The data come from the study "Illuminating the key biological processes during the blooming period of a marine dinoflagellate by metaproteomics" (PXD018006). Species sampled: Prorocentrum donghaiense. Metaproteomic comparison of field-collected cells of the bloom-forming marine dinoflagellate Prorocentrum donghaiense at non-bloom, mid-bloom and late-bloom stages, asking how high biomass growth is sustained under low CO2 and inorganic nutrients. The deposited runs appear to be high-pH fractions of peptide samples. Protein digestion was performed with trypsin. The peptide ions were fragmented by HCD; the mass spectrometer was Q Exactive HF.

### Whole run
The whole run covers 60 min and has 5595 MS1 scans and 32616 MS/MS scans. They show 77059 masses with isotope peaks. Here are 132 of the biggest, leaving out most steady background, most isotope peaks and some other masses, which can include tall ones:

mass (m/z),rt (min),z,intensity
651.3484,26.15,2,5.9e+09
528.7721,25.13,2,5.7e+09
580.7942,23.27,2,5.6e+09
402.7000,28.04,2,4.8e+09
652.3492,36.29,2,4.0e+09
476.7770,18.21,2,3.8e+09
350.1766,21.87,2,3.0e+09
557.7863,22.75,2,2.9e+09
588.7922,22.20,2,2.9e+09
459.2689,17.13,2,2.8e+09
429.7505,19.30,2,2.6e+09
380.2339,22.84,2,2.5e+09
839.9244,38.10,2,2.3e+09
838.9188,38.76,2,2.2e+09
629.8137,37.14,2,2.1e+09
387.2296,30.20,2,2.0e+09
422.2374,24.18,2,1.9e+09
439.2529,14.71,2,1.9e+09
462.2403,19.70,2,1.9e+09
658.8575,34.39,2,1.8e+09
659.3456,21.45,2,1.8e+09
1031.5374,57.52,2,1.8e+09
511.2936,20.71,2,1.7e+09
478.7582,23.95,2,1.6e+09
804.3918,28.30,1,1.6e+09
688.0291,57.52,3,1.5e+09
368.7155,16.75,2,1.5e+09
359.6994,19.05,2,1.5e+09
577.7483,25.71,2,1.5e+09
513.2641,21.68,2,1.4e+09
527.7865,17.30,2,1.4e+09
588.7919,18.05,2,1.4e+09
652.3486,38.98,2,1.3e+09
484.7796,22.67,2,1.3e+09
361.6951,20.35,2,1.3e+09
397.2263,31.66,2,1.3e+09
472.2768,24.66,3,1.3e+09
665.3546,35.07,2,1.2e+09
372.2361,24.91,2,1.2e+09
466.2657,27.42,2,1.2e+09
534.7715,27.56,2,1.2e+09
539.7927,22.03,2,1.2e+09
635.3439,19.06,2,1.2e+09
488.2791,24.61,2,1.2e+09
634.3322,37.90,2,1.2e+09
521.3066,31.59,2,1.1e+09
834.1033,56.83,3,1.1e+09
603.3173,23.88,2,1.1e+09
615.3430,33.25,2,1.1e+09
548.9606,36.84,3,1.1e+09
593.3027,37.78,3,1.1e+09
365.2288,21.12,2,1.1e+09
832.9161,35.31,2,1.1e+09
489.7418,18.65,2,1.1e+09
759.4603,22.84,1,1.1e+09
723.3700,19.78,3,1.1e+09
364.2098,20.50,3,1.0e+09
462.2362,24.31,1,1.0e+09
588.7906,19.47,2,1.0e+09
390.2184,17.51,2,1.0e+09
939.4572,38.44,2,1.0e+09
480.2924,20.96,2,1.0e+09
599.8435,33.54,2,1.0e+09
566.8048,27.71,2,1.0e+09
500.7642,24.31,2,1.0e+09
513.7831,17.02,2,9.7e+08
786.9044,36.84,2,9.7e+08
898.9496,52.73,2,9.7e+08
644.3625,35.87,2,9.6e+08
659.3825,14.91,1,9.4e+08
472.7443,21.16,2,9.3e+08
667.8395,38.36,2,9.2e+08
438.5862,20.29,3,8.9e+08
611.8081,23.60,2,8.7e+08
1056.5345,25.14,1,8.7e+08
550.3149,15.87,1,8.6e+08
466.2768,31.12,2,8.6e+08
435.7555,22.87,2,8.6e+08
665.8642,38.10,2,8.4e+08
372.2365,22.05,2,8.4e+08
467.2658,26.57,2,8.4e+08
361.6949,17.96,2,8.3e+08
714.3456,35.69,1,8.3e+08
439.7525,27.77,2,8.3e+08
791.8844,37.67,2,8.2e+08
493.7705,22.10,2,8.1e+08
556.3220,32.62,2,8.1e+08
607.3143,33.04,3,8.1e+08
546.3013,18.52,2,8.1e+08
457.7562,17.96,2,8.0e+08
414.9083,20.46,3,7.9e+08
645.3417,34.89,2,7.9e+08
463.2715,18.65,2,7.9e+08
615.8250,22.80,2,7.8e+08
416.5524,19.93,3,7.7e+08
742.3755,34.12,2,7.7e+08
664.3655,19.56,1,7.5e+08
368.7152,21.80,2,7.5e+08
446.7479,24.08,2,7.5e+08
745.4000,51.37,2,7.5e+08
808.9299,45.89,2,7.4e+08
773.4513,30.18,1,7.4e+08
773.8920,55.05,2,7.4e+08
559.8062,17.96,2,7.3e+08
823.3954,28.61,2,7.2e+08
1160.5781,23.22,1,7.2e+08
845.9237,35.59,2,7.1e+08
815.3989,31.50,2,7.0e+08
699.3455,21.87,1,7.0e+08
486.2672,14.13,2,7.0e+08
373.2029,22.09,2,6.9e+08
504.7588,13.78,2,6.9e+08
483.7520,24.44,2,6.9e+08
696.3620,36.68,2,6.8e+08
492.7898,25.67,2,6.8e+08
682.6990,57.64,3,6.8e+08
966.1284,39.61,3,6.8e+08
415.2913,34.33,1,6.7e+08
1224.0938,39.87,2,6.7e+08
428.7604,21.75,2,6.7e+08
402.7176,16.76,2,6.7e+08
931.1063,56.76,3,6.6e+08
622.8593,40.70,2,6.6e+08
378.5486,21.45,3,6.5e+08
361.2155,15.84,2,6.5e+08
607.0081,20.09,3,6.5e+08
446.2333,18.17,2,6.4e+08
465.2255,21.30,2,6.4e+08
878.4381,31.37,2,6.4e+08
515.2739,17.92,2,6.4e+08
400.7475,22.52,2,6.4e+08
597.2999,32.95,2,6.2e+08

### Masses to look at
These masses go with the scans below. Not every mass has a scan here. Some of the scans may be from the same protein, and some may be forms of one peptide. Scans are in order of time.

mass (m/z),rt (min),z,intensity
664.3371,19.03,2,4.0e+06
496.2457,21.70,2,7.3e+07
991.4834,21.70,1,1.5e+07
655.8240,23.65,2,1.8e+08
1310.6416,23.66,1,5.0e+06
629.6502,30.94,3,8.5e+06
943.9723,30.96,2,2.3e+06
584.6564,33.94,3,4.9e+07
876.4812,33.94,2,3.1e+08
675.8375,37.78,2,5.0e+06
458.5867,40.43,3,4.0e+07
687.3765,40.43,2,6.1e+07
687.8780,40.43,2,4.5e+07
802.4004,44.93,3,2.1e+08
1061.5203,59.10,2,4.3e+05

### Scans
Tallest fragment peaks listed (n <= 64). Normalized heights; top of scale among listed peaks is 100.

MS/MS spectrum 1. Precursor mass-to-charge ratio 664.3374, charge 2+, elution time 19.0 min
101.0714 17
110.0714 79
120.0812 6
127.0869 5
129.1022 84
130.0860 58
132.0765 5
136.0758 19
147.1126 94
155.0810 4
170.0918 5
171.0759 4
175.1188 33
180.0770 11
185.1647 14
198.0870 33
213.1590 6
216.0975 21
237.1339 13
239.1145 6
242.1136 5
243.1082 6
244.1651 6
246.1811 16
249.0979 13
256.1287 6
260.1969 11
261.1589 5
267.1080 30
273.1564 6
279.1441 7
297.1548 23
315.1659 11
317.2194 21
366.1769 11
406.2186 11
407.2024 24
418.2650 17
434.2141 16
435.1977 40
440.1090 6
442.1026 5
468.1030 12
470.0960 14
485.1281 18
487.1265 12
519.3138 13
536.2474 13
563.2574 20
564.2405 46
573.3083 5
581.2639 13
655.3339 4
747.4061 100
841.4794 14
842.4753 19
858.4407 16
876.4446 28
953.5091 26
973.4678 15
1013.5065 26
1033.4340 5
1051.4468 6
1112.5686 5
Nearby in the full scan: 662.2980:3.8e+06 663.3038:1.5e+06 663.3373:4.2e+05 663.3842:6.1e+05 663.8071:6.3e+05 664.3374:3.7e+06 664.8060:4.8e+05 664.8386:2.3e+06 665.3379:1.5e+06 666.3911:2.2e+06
Assigned peaks: 147.1126: y1 +K, 260.1969: y2 +L, 317.2194: y3 +G, 418.2650: y4 +T, 519.3138: y5 +T, 747.4061: y7 +PM, 876.4446: y8 +E, 1013.5065: y9 +H, 1112.5686: y10 +V, 216.0975: b2 +QS, 315.1659: b3 +V, 581.2639: b5 +HE, 129.1022: y1-H2O, 130.0860: y1-NH3, 858.4407: y8-H2O, 198.0870: b2-H2O, 297.1548: b3-H2O, 434.2141: b4-H2O, 435.1977: b4-NH3, 563.2574: b5-H2O, 564.2405: b5-NH3, 1051.4468: b10-NH3, 101.0714: a1, 655.3339: precursor-H2O++, 237.1339: internal VH, 239.1145: internal HE-CO, 249.0979: internal HE-H2O, 267.1080: internal HE, 366.1769: internal VHE, 110.0714: immonium H
Assignment: QSVHEPMTTGLK - 99%
From: ATP synthase subunit alpha (PCOR1329_LOCUS89, A0ABN9PDD5, Prorocentrum cordatum)

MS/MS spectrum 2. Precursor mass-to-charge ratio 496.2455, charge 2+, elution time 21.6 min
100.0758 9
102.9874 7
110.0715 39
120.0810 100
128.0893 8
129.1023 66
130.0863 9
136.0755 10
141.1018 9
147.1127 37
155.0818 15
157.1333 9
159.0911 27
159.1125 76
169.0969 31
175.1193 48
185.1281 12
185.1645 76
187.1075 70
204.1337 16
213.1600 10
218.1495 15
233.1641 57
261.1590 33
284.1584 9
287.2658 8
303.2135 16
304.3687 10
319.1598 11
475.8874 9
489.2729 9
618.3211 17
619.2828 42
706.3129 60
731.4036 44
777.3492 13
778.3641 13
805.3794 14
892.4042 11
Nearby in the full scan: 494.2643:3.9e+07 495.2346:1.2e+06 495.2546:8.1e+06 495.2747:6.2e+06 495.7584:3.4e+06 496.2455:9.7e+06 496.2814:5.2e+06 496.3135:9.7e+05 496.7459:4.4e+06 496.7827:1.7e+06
Assigned peaks: 147.1127: y1 +K, 204.1337: y2 +G, 319.1598: y3 +D, 619.2828: y6 +GGW, 706.3129: y7 +S, 805.3794: y8 +V, 892.4042: y9 +S, 187.1075: b2 +VS, 129.1023: y1-H2O, 130.0863: y1-NH3, 169.0969: b2-H2O, 159.1125: a2, 159.0911: immonium W
Assignment: VSVSGGWDGK - 99%
From: YdbS-like PH domain-containing protein (PCOR1329_LOCUS47765, A0ABN9UEN1, Prorocentrum cordatum)

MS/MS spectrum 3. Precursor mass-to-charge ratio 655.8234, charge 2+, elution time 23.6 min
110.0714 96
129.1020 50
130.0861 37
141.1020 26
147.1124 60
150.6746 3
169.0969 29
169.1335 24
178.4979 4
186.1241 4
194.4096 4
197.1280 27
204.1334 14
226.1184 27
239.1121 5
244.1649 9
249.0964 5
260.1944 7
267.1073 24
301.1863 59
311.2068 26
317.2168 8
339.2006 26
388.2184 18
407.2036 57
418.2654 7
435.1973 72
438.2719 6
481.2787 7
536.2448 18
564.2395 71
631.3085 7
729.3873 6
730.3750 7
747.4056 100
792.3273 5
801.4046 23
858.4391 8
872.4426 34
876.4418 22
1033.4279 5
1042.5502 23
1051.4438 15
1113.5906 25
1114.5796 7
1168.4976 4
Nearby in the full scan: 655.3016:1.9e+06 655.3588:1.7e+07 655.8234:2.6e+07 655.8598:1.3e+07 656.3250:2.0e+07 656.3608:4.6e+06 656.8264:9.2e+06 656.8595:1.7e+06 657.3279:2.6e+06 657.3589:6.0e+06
Against scan 1, this peptide measures about 17.03 Da lighter. The peaks in common include scan 1's y1, y2, y3, y4, y7 and y8. Shifted by that mass: scan 1's b5 to 564.2395.
Assigned peaks: 147.1124: y1 +K, 260.1944: y2 +L, 317.2168: y3 +G, 418.2654: y4 +T, 747.4056: y7 +PMT, 876.4418: y8 +E, 435.1973: b4, 564.2395: b5 +E, 792.3273: b7 +PM, 1051.4438: b10 +TTG, 129.1020: y1-H2O, 130.0861: y1-NH3, 729.3873: y7-H2O, 730.3750: y7-NH3, 858.4391: y8-H2O, 1033.4279: b10-H2O, 407.2036: a4, 536.2448: a5, 239.1121: internal HE-CO, 249.0964: internal HE-H2O, 267.1073: internal HE, 110.0714: immonium H
Assignment: (pyro)-QSVHEPMTTGLK - 99%
From: ATP synthase subunit alpha (PCOR1329_LOCUS89, A0ABN9PDD5, Prorocentrum cordatum)

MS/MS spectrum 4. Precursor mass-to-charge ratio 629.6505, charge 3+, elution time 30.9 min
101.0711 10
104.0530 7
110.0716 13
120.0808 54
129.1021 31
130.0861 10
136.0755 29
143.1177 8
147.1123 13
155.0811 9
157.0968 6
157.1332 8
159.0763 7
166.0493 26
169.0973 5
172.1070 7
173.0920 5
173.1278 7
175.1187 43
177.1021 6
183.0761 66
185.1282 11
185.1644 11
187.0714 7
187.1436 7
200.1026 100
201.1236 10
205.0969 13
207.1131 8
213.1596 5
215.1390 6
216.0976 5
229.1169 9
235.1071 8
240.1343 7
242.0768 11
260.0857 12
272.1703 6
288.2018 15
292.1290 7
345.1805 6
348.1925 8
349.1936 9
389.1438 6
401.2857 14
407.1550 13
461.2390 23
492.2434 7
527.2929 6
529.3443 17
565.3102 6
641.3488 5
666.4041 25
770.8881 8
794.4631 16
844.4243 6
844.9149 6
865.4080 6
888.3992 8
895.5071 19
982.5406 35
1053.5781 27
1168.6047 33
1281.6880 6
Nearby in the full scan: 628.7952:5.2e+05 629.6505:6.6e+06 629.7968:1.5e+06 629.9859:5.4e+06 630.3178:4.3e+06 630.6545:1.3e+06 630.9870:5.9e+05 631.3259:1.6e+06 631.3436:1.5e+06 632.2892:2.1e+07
Assigned peaks: 175.1187: y1 +R, 288.2018: y2 +L, 401.2857: y3 +L, 529.3443: y4 +Q, 666.4041: y5 +H, 794.4631: y6 +Q, 895.5071: y7 +T, 982.5406: y8 +S, 1053.5781: y9 +A, 527.2929: y9++, 1168.6047: y10 +D, 1281.6880: y11 +L, 641.3488: y11++, 770.8881: y14++ +GSD, 844.4243: y15++ +F, 200.1026: b2 +AQ, 183.0761: b2-NH3, 172.1070: a2, 159.0763: internal AS, 177.1021: internal FG-CO, 187.0714: internal DA, 201.1236: internal DL-CO, 205.0969: internal FG, 229.1169: internal DL, 242.0768: internal GSD-H2O, 260.0857: internal GSD, 292.1290: internal FGS, 407.1550: internal FGSD, 101.0711: immonium Q, 110.0716: immonium H, 120.0808: immonium F
Assignment: AQFGSDLDASTQHQLLR - 99%
From: ATP synthase subunit alpha (PCOR1329_LOCUS89, A0ABN9PDD5, Prorocentrum cordatum)

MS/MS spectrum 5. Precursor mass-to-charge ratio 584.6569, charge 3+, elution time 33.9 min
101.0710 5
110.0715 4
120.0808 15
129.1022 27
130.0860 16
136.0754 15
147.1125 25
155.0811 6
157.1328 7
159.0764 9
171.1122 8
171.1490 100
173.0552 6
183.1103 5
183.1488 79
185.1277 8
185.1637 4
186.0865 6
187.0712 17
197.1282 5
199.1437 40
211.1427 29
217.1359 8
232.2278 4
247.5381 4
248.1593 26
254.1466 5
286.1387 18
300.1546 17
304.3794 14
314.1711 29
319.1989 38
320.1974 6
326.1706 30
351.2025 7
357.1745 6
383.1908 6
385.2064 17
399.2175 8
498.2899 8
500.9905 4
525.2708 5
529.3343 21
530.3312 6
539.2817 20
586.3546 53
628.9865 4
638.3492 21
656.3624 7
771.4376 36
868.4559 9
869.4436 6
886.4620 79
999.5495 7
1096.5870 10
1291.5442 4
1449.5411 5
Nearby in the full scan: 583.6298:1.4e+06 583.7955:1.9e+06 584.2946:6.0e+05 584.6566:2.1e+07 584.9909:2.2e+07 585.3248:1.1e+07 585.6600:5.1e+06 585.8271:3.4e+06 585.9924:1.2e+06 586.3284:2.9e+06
Assigned peaks: 147.1125: y1 +K, 248.1593: y2 +T, 319.1989: y3 +A, 529.3343: y5 +PI, 586.3546: y6 +G, 771.4376: y8 +GQ, 886.4620: y9 +D, 999.5495: y10 +I, 1096.5870: y11 +P, 199.1437: b2 +VV, 314.1711: b3 +D, 385.2064: b4 +A, 498.2899: b5 +L, 656.3624: b7 +GT, 129.1022: y1-H2O, 130.0860: y1-NH3, 868.4559: y9-H2O, 869.4436: y9-NH3, 638.3492: b7-H2O, 171.1490: a2, 155.0811: internal GP, 157.1328: internal AL-CO, 159.0764: internal GT, 171.1122: internal LG, 173.0552: internal DG, 183.1488: internal PI-CO, 185.1277: internal AL, 186.0865: internal GQ, 187.0712: internal DA, 211.1427: internal PI, 286.1387: internal VDA, 300.1546: internal DAL, 326.1706: internal PID, 357.1745: internal DALG, 383.1908: internal PIDG, 101.0710: immonium Q
Assignment: VVDALGTPIDGQGPIATK - 99%
From: ATP synthase subunit alpha (PCOR1329_LOCUS89, A0ABN9PDD5, Prorocentrum cordatum)

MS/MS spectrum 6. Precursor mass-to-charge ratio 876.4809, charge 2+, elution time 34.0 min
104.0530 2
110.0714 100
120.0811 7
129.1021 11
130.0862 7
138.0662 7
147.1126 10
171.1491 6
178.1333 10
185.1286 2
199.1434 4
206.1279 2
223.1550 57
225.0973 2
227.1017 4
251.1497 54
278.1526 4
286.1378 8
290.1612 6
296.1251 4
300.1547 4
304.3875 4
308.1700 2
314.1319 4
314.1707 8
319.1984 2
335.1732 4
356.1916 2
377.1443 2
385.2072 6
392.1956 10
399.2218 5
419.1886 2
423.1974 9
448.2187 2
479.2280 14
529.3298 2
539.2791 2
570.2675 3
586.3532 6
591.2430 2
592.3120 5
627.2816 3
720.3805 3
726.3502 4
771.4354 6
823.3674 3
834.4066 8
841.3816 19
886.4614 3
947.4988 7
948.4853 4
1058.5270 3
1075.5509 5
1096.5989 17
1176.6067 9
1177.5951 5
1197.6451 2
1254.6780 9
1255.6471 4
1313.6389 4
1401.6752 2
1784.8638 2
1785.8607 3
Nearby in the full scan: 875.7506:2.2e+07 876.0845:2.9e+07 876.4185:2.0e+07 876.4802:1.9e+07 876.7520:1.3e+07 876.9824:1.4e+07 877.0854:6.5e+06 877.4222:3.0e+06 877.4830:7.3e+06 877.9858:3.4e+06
The same neutral mass as scan 5, in a different charge state and at about the same time. Recurring here: that scan's b4, y1, y3, y5, y6, y8, y9 and y11.
Assigned peaks: 147.1126: y1 +K, 319.1984: y3 +AT, 529.3298: y5 +PI, 586.3532: y6 +G, 771.4354: y8 +GQ, 886.4614: y9 +D, 1096.5989: y11 +PI, 1197.6451: y12 +T, 1254.6780: y13 +G, 199.1434: b2 +VV, 314.1707: b3 +D, 385.2072: b4 +A, 129.1021: y1-H2O, 130.0862: y1-NH3, 171.1491: a2
Assignment: VVDALGTPIDGQGPIATK - 99%
From: ATP synthase subunit alpha (PCOR1329_LOCUS89, A0ABN9PDD5, Prorocentrum cordatum)
Probable second peptide in the scan: HLGDFGVDPESASHTQINQLSGGMK, 3+, precursor 875.75. Ions: 251.1497: b2, 278.1526: y2, 308.1700: b3, 335.1732: y3, 392.1956: y4, 423.1974: b4, 479.2280: y5, 570.2675: b5, 592.3120: y6, 834.4066: y8, 841.3816: b8, 947.4988: y9, 1075.5509: y10, 1176.6067: y11, 1784.8638: y17

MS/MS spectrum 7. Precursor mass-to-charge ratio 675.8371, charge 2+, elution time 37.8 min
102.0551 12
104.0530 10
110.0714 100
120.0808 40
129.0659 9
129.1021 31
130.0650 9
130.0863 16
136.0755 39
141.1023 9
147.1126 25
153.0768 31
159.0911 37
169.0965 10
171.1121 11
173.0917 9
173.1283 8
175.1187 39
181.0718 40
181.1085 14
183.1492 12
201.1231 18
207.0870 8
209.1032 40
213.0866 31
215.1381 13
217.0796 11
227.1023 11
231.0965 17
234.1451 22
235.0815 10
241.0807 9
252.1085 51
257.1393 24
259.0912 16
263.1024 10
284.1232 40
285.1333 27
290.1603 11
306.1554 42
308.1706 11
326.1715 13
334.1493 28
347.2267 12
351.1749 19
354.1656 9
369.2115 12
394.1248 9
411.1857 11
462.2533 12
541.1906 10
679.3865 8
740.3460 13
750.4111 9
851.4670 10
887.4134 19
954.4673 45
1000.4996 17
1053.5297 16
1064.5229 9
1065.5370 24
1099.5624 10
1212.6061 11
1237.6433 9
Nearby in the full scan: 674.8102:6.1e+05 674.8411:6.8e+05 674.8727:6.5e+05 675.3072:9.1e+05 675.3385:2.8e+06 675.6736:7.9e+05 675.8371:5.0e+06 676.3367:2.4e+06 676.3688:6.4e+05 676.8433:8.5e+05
Assigned peaks: 147.1126: y1 +K, 234.1451: y2 +S, 347.2267: y3 +L, 462.2533: y4 +D, 740.3460: y6 +YD, 887.4134: y7 +F, 1000.4996: y8 +I, 1099.5624: y9 +V, 181.0718: b1 +(carb)-H, 252.1085: b2 +A, 351.1749: b3 +V, 129.1021: y1-H2O, 130.0863: y1-NH3, 153.0768: a1, 394.1248: internal YDD, 541.1906: internal FYDD, 110.0714: immonium H, 120.0808: immonium F, 136.0755: immonium Y
Assignment: (carb)-HAVIFYDDLSK - 90%
From: ATP synthase subunit alpha (PCOR1329_LOCUS89, A0ABN9PDD5, Prorocentrum cordatum)

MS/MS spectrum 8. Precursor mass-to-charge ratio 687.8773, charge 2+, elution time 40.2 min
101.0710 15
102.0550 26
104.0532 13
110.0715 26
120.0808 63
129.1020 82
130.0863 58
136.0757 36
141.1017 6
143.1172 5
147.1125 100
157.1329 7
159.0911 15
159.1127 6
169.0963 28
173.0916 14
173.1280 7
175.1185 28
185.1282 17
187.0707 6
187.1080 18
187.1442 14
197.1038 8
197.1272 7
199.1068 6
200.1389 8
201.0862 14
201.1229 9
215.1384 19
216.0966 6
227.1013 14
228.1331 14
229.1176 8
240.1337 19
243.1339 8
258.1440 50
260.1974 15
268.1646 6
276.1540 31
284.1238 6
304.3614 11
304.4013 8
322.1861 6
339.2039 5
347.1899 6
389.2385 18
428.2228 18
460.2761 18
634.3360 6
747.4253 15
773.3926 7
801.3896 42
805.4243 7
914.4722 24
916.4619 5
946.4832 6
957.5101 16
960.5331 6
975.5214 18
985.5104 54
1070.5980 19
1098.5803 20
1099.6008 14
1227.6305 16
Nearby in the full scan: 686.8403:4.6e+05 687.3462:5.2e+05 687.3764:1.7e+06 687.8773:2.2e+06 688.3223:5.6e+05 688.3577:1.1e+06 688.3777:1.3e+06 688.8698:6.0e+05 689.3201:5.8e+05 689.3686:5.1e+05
Assigned peaks: 147.1125: y1 +K, 276.1540: y2 +E, 389.2385: y3 +L, 460.2761: y4 +A, 428.2228: b4, 801.3896: b7 +EMI, 914.4722: b8 +L, 985.5104: b9 +A, 1227.6305: b11 +LE, 129.1020: y1-H2O, 130.0863: y1-NH3, 258.1440: y2-H2O, 197.1038: b2-NH3, 773.3926: a7, 957.5101: a9, 102.0550: immonium E, 104.0532: immonium M
Assignment: GRVDEMILALEK with an M+1 precursor - 99%
From: Plastid lipid-associated protein/fibrillin conserved domain-containing protein (PCOR1329_LOCUS65370, A0ABN9WA17, Prorocentrum cordatum)

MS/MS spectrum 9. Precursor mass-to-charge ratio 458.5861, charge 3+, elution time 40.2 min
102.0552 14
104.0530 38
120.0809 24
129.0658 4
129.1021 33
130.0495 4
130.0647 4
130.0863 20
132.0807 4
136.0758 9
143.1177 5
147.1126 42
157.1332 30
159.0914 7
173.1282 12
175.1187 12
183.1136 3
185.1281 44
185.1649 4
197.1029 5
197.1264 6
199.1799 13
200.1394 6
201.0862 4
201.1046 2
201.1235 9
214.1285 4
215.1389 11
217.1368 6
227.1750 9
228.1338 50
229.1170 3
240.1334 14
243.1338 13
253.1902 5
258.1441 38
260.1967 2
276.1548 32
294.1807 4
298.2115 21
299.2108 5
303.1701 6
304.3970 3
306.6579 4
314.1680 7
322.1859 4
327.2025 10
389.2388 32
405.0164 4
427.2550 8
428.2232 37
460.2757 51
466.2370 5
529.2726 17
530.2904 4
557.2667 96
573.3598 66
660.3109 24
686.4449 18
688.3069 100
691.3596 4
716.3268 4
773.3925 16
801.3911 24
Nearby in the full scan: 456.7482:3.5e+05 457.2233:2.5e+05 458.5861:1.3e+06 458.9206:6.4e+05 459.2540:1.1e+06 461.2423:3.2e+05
Assigned peaks: 147.1126: y1 +K, 276.1548: y2 +E, 389.2388: y3 +L, 460.2757: y4 +A, 573.3598: y5 +L, 686.4449: y6 +I, 214.1285: b2 +GR, 428.2232: b4 +VD, 557.2667: b5 +E, 688.3069: b6 +M, 801.3911: b7 +I, 129.1021: y1-H2O, 130.0863: y1-NH3, 258.1441: y2-H2O, 197.1029: b2-NH3, 529.2726: a5, 660.3109: a6, 773.3925: a7, 157.1332: internal LA-CO, 185.1281: internal LA, 199.1799: internal IL-CO, 215.1389: internal LE-CO, 227.1750: internal IL, 243.1338: internal LE, 298.2115: internal ILA, 314.1680: internal ALE, 427.2550: internal LALE, 102.0552: immonium E, 104.0530: immonium M
Assignment: GRVDEMILALEK - 99%
From: Plastid lipid-associated protein/fibrillin conserved domain-containing protein (PCOR1329_LOCUS65370, A0ABN9WA17, Prorocentrum cordatum)

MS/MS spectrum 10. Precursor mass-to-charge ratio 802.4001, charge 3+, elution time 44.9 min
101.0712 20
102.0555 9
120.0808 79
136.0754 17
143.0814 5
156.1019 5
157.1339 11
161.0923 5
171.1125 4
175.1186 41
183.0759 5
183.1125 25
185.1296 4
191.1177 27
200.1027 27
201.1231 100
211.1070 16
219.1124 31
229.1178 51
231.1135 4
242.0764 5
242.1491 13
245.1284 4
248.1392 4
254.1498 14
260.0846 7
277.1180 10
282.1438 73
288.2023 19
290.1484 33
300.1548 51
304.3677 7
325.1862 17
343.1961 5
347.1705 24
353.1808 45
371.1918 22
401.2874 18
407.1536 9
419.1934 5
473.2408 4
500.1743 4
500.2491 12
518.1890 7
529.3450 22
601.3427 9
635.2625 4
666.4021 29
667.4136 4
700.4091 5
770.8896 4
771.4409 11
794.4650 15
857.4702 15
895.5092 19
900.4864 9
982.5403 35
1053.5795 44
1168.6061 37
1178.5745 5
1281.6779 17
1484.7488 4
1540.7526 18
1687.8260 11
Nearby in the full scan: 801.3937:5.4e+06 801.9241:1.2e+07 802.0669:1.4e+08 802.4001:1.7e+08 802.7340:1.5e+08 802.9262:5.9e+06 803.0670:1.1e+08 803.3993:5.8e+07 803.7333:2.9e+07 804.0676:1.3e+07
Assigned peaks: 175.1186: y1 +R, 288.2023: y2 +L, 401.2874: y3 +L, 529.3450: y4 +Q, 666.4021: y5 +H, 794.4650: y6 +Q, 895.5092: y7 +T, 982.5403: y8 +S, 1053.5795: y9 +A, 1168.6061: y10 +D, 1281.6779: y11 +L, 770.8896: y14++ +GSD, 1687.8260: y15 +F, 229.1178: b2 +EV, 300.1548: b3 +A, 371.1918: b4 +A, 211.1070: b2-H2O, 282.1438: b3-H2O, 353.1808: b4-H2O, 500.2491: b5-H2O, 102.0555: a1, 201.1231: a2, 343.1961: a4, 143.0814: internal AA, 171.1125: internal VA, 191.1177: internal AF-CO, 200.1027: internal AQ, 219.1124: internal AF, 242.1491: internal QL, 290.1484: internal AAF, 347.1705: internal FAQ, 407.1536: internal FGSD, 101.0712: immonium Q, 120.0808: immonium F
Assignment: EVAAFAQFGSDLDASTQHQLLR with an M+1 precursor - 98%
From: ATP synthase subunit alpha (PCOR1329_LOCUS89, A0ABN9PDD5, Prorocentrum cordatum)

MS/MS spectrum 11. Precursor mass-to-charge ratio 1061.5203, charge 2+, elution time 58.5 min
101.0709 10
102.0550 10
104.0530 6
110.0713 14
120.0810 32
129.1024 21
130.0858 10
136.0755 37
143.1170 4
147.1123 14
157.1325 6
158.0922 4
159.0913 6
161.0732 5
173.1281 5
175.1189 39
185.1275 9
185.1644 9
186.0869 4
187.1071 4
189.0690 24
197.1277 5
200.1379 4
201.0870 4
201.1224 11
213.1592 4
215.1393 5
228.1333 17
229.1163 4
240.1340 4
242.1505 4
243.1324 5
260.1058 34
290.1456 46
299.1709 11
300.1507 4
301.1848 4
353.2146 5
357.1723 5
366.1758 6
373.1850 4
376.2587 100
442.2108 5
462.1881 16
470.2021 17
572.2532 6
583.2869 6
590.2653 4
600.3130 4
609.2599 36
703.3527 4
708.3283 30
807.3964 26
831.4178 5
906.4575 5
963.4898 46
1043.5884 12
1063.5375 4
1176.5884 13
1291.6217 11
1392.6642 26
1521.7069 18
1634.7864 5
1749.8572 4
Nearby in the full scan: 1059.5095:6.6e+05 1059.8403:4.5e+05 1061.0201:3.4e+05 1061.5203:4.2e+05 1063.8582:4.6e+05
Assigned peaks: 175.1189: y1 +R, 290.1456: y2 +D, 462.1881: y4 +GD, 609.2599: y5 +F, 708.3283: y6 +V, 807.3964: y7 +V, 906.4575: y8 +V, 963.4898: y9 +G, 1176.5884: y11 +NV, 1291.6217: y12 +D, 1392.6642: y13 +T, 1521.7069: y14 +E, 1634.7864: y15 +L, 189.0690: b2 +GM, 260.1058: b3 +A, 373.1850: b4 +L, 600.3130: b6 +NL, 158.0922: y1-NH3, 470.2021: b5-NH3, 583.2869: b6-NH3, 161.0732: a2, 157.1325: internal AL-CO, 185.1275: internal AL, 200.1379: internal LN-CO, 215.1393: internal LE-CO, 228.1333: internal LN, 243.1324: internal LE, 299.1709: internal ALN, 357.1723: internal NLE, 102.0550: immonium E, 104.0530: immonium M, 120.0810: immonium F
Assignment: GMALNLETDNVGVVVFGDDR with an M+1 precursor - 99%
From: ATP synthase subunit alpha (PCOR1329_LOCUS89, A0ABN9PDD5, Prorocentrum cordatum)

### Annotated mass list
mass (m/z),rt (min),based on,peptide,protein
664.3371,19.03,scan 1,QSVHEPMTTGLK,ATP synthase subunit alpha (A0ABN9PDD5)
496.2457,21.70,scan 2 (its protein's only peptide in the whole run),VSVSGGWDGK,YdbS-like PH domain-containing protein (A0ABN9UEN1) (rests on one peptide)
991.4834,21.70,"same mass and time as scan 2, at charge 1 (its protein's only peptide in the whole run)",VSVSGGWDGK,YdbS-like PH domain-containing protein (A0ABN9UEN1) (rests on one peptide)
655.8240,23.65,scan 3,(pyro)-QSVHEPMTTGLK,ATP synthase subunit alpha (A0ABN9PDD5)
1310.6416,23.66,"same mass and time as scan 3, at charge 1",(pyro)-QSVHEPMTTGLK,ATP synthase subunit alpha (A0ABN9PDD5)
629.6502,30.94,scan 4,AQFGSDLDASTQHQLLR,ATP synthase subunit alpha (A0ABN9PDD5)
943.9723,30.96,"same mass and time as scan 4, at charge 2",AQFGSDLDASTQHQLLR,ATP synthase subunit alpha (A0ABN9PDD5)
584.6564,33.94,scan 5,VVDALGTPIDGQGPIATK,ATP synthase subunit alpha (A0ABN9PDD5)
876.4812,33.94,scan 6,VVDALGTPIDGQGPIATK,ATP synthase subunit alpha (A0ABN9PDD5)
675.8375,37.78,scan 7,(carb)-HAVIFYDDLSK,ATP synthase subunit alpha (A0ABN9PDD5)
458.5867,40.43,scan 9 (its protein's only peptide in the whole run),GRVDEMILALEK,Plastid lipid-associated protein/fibrillin conserved domain-containing protein (A0ABN9WA17) (rests on one peptide)
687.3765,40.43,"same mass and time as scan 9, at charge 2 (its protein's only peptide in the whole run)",GRVDEMILALEK,Plastid lipid-associated protein/fibrillin conserved domain-containing protein (A0ABN9WA17) (rests on one peptide)
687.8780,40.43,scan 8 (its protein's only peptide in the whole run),GRVDEMILALEK with an M+1 precursor,Plastid lipid-associated protein/fibrillin conserved domain-containing protein (A0ABN9WA17) (rests on one peptide)
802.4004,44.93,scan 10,EVAAFAQFGSDLDASTQHQLLR with an M+1 precursor,ATP synthase subunit alpha (A0ABN9PDD5)
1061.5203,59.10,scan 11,GMALNLETDNVGVVVFGDDR with an M+1 precursor,ATP synthase subunit alpha (A0ABN9PDD5)

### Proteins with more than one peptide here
- Scans 1, 3, 4, 5, 6, 7, 10 and 11: 6 peptides of ATP synthase subunit alpha (PCOR1329_LOCUS89, A0ABN9PDD5, Prorocentrum cordatum). These scans cover residues 112-131, 158-175, 191-202, 314-324 and 451-472 of its 569 residues.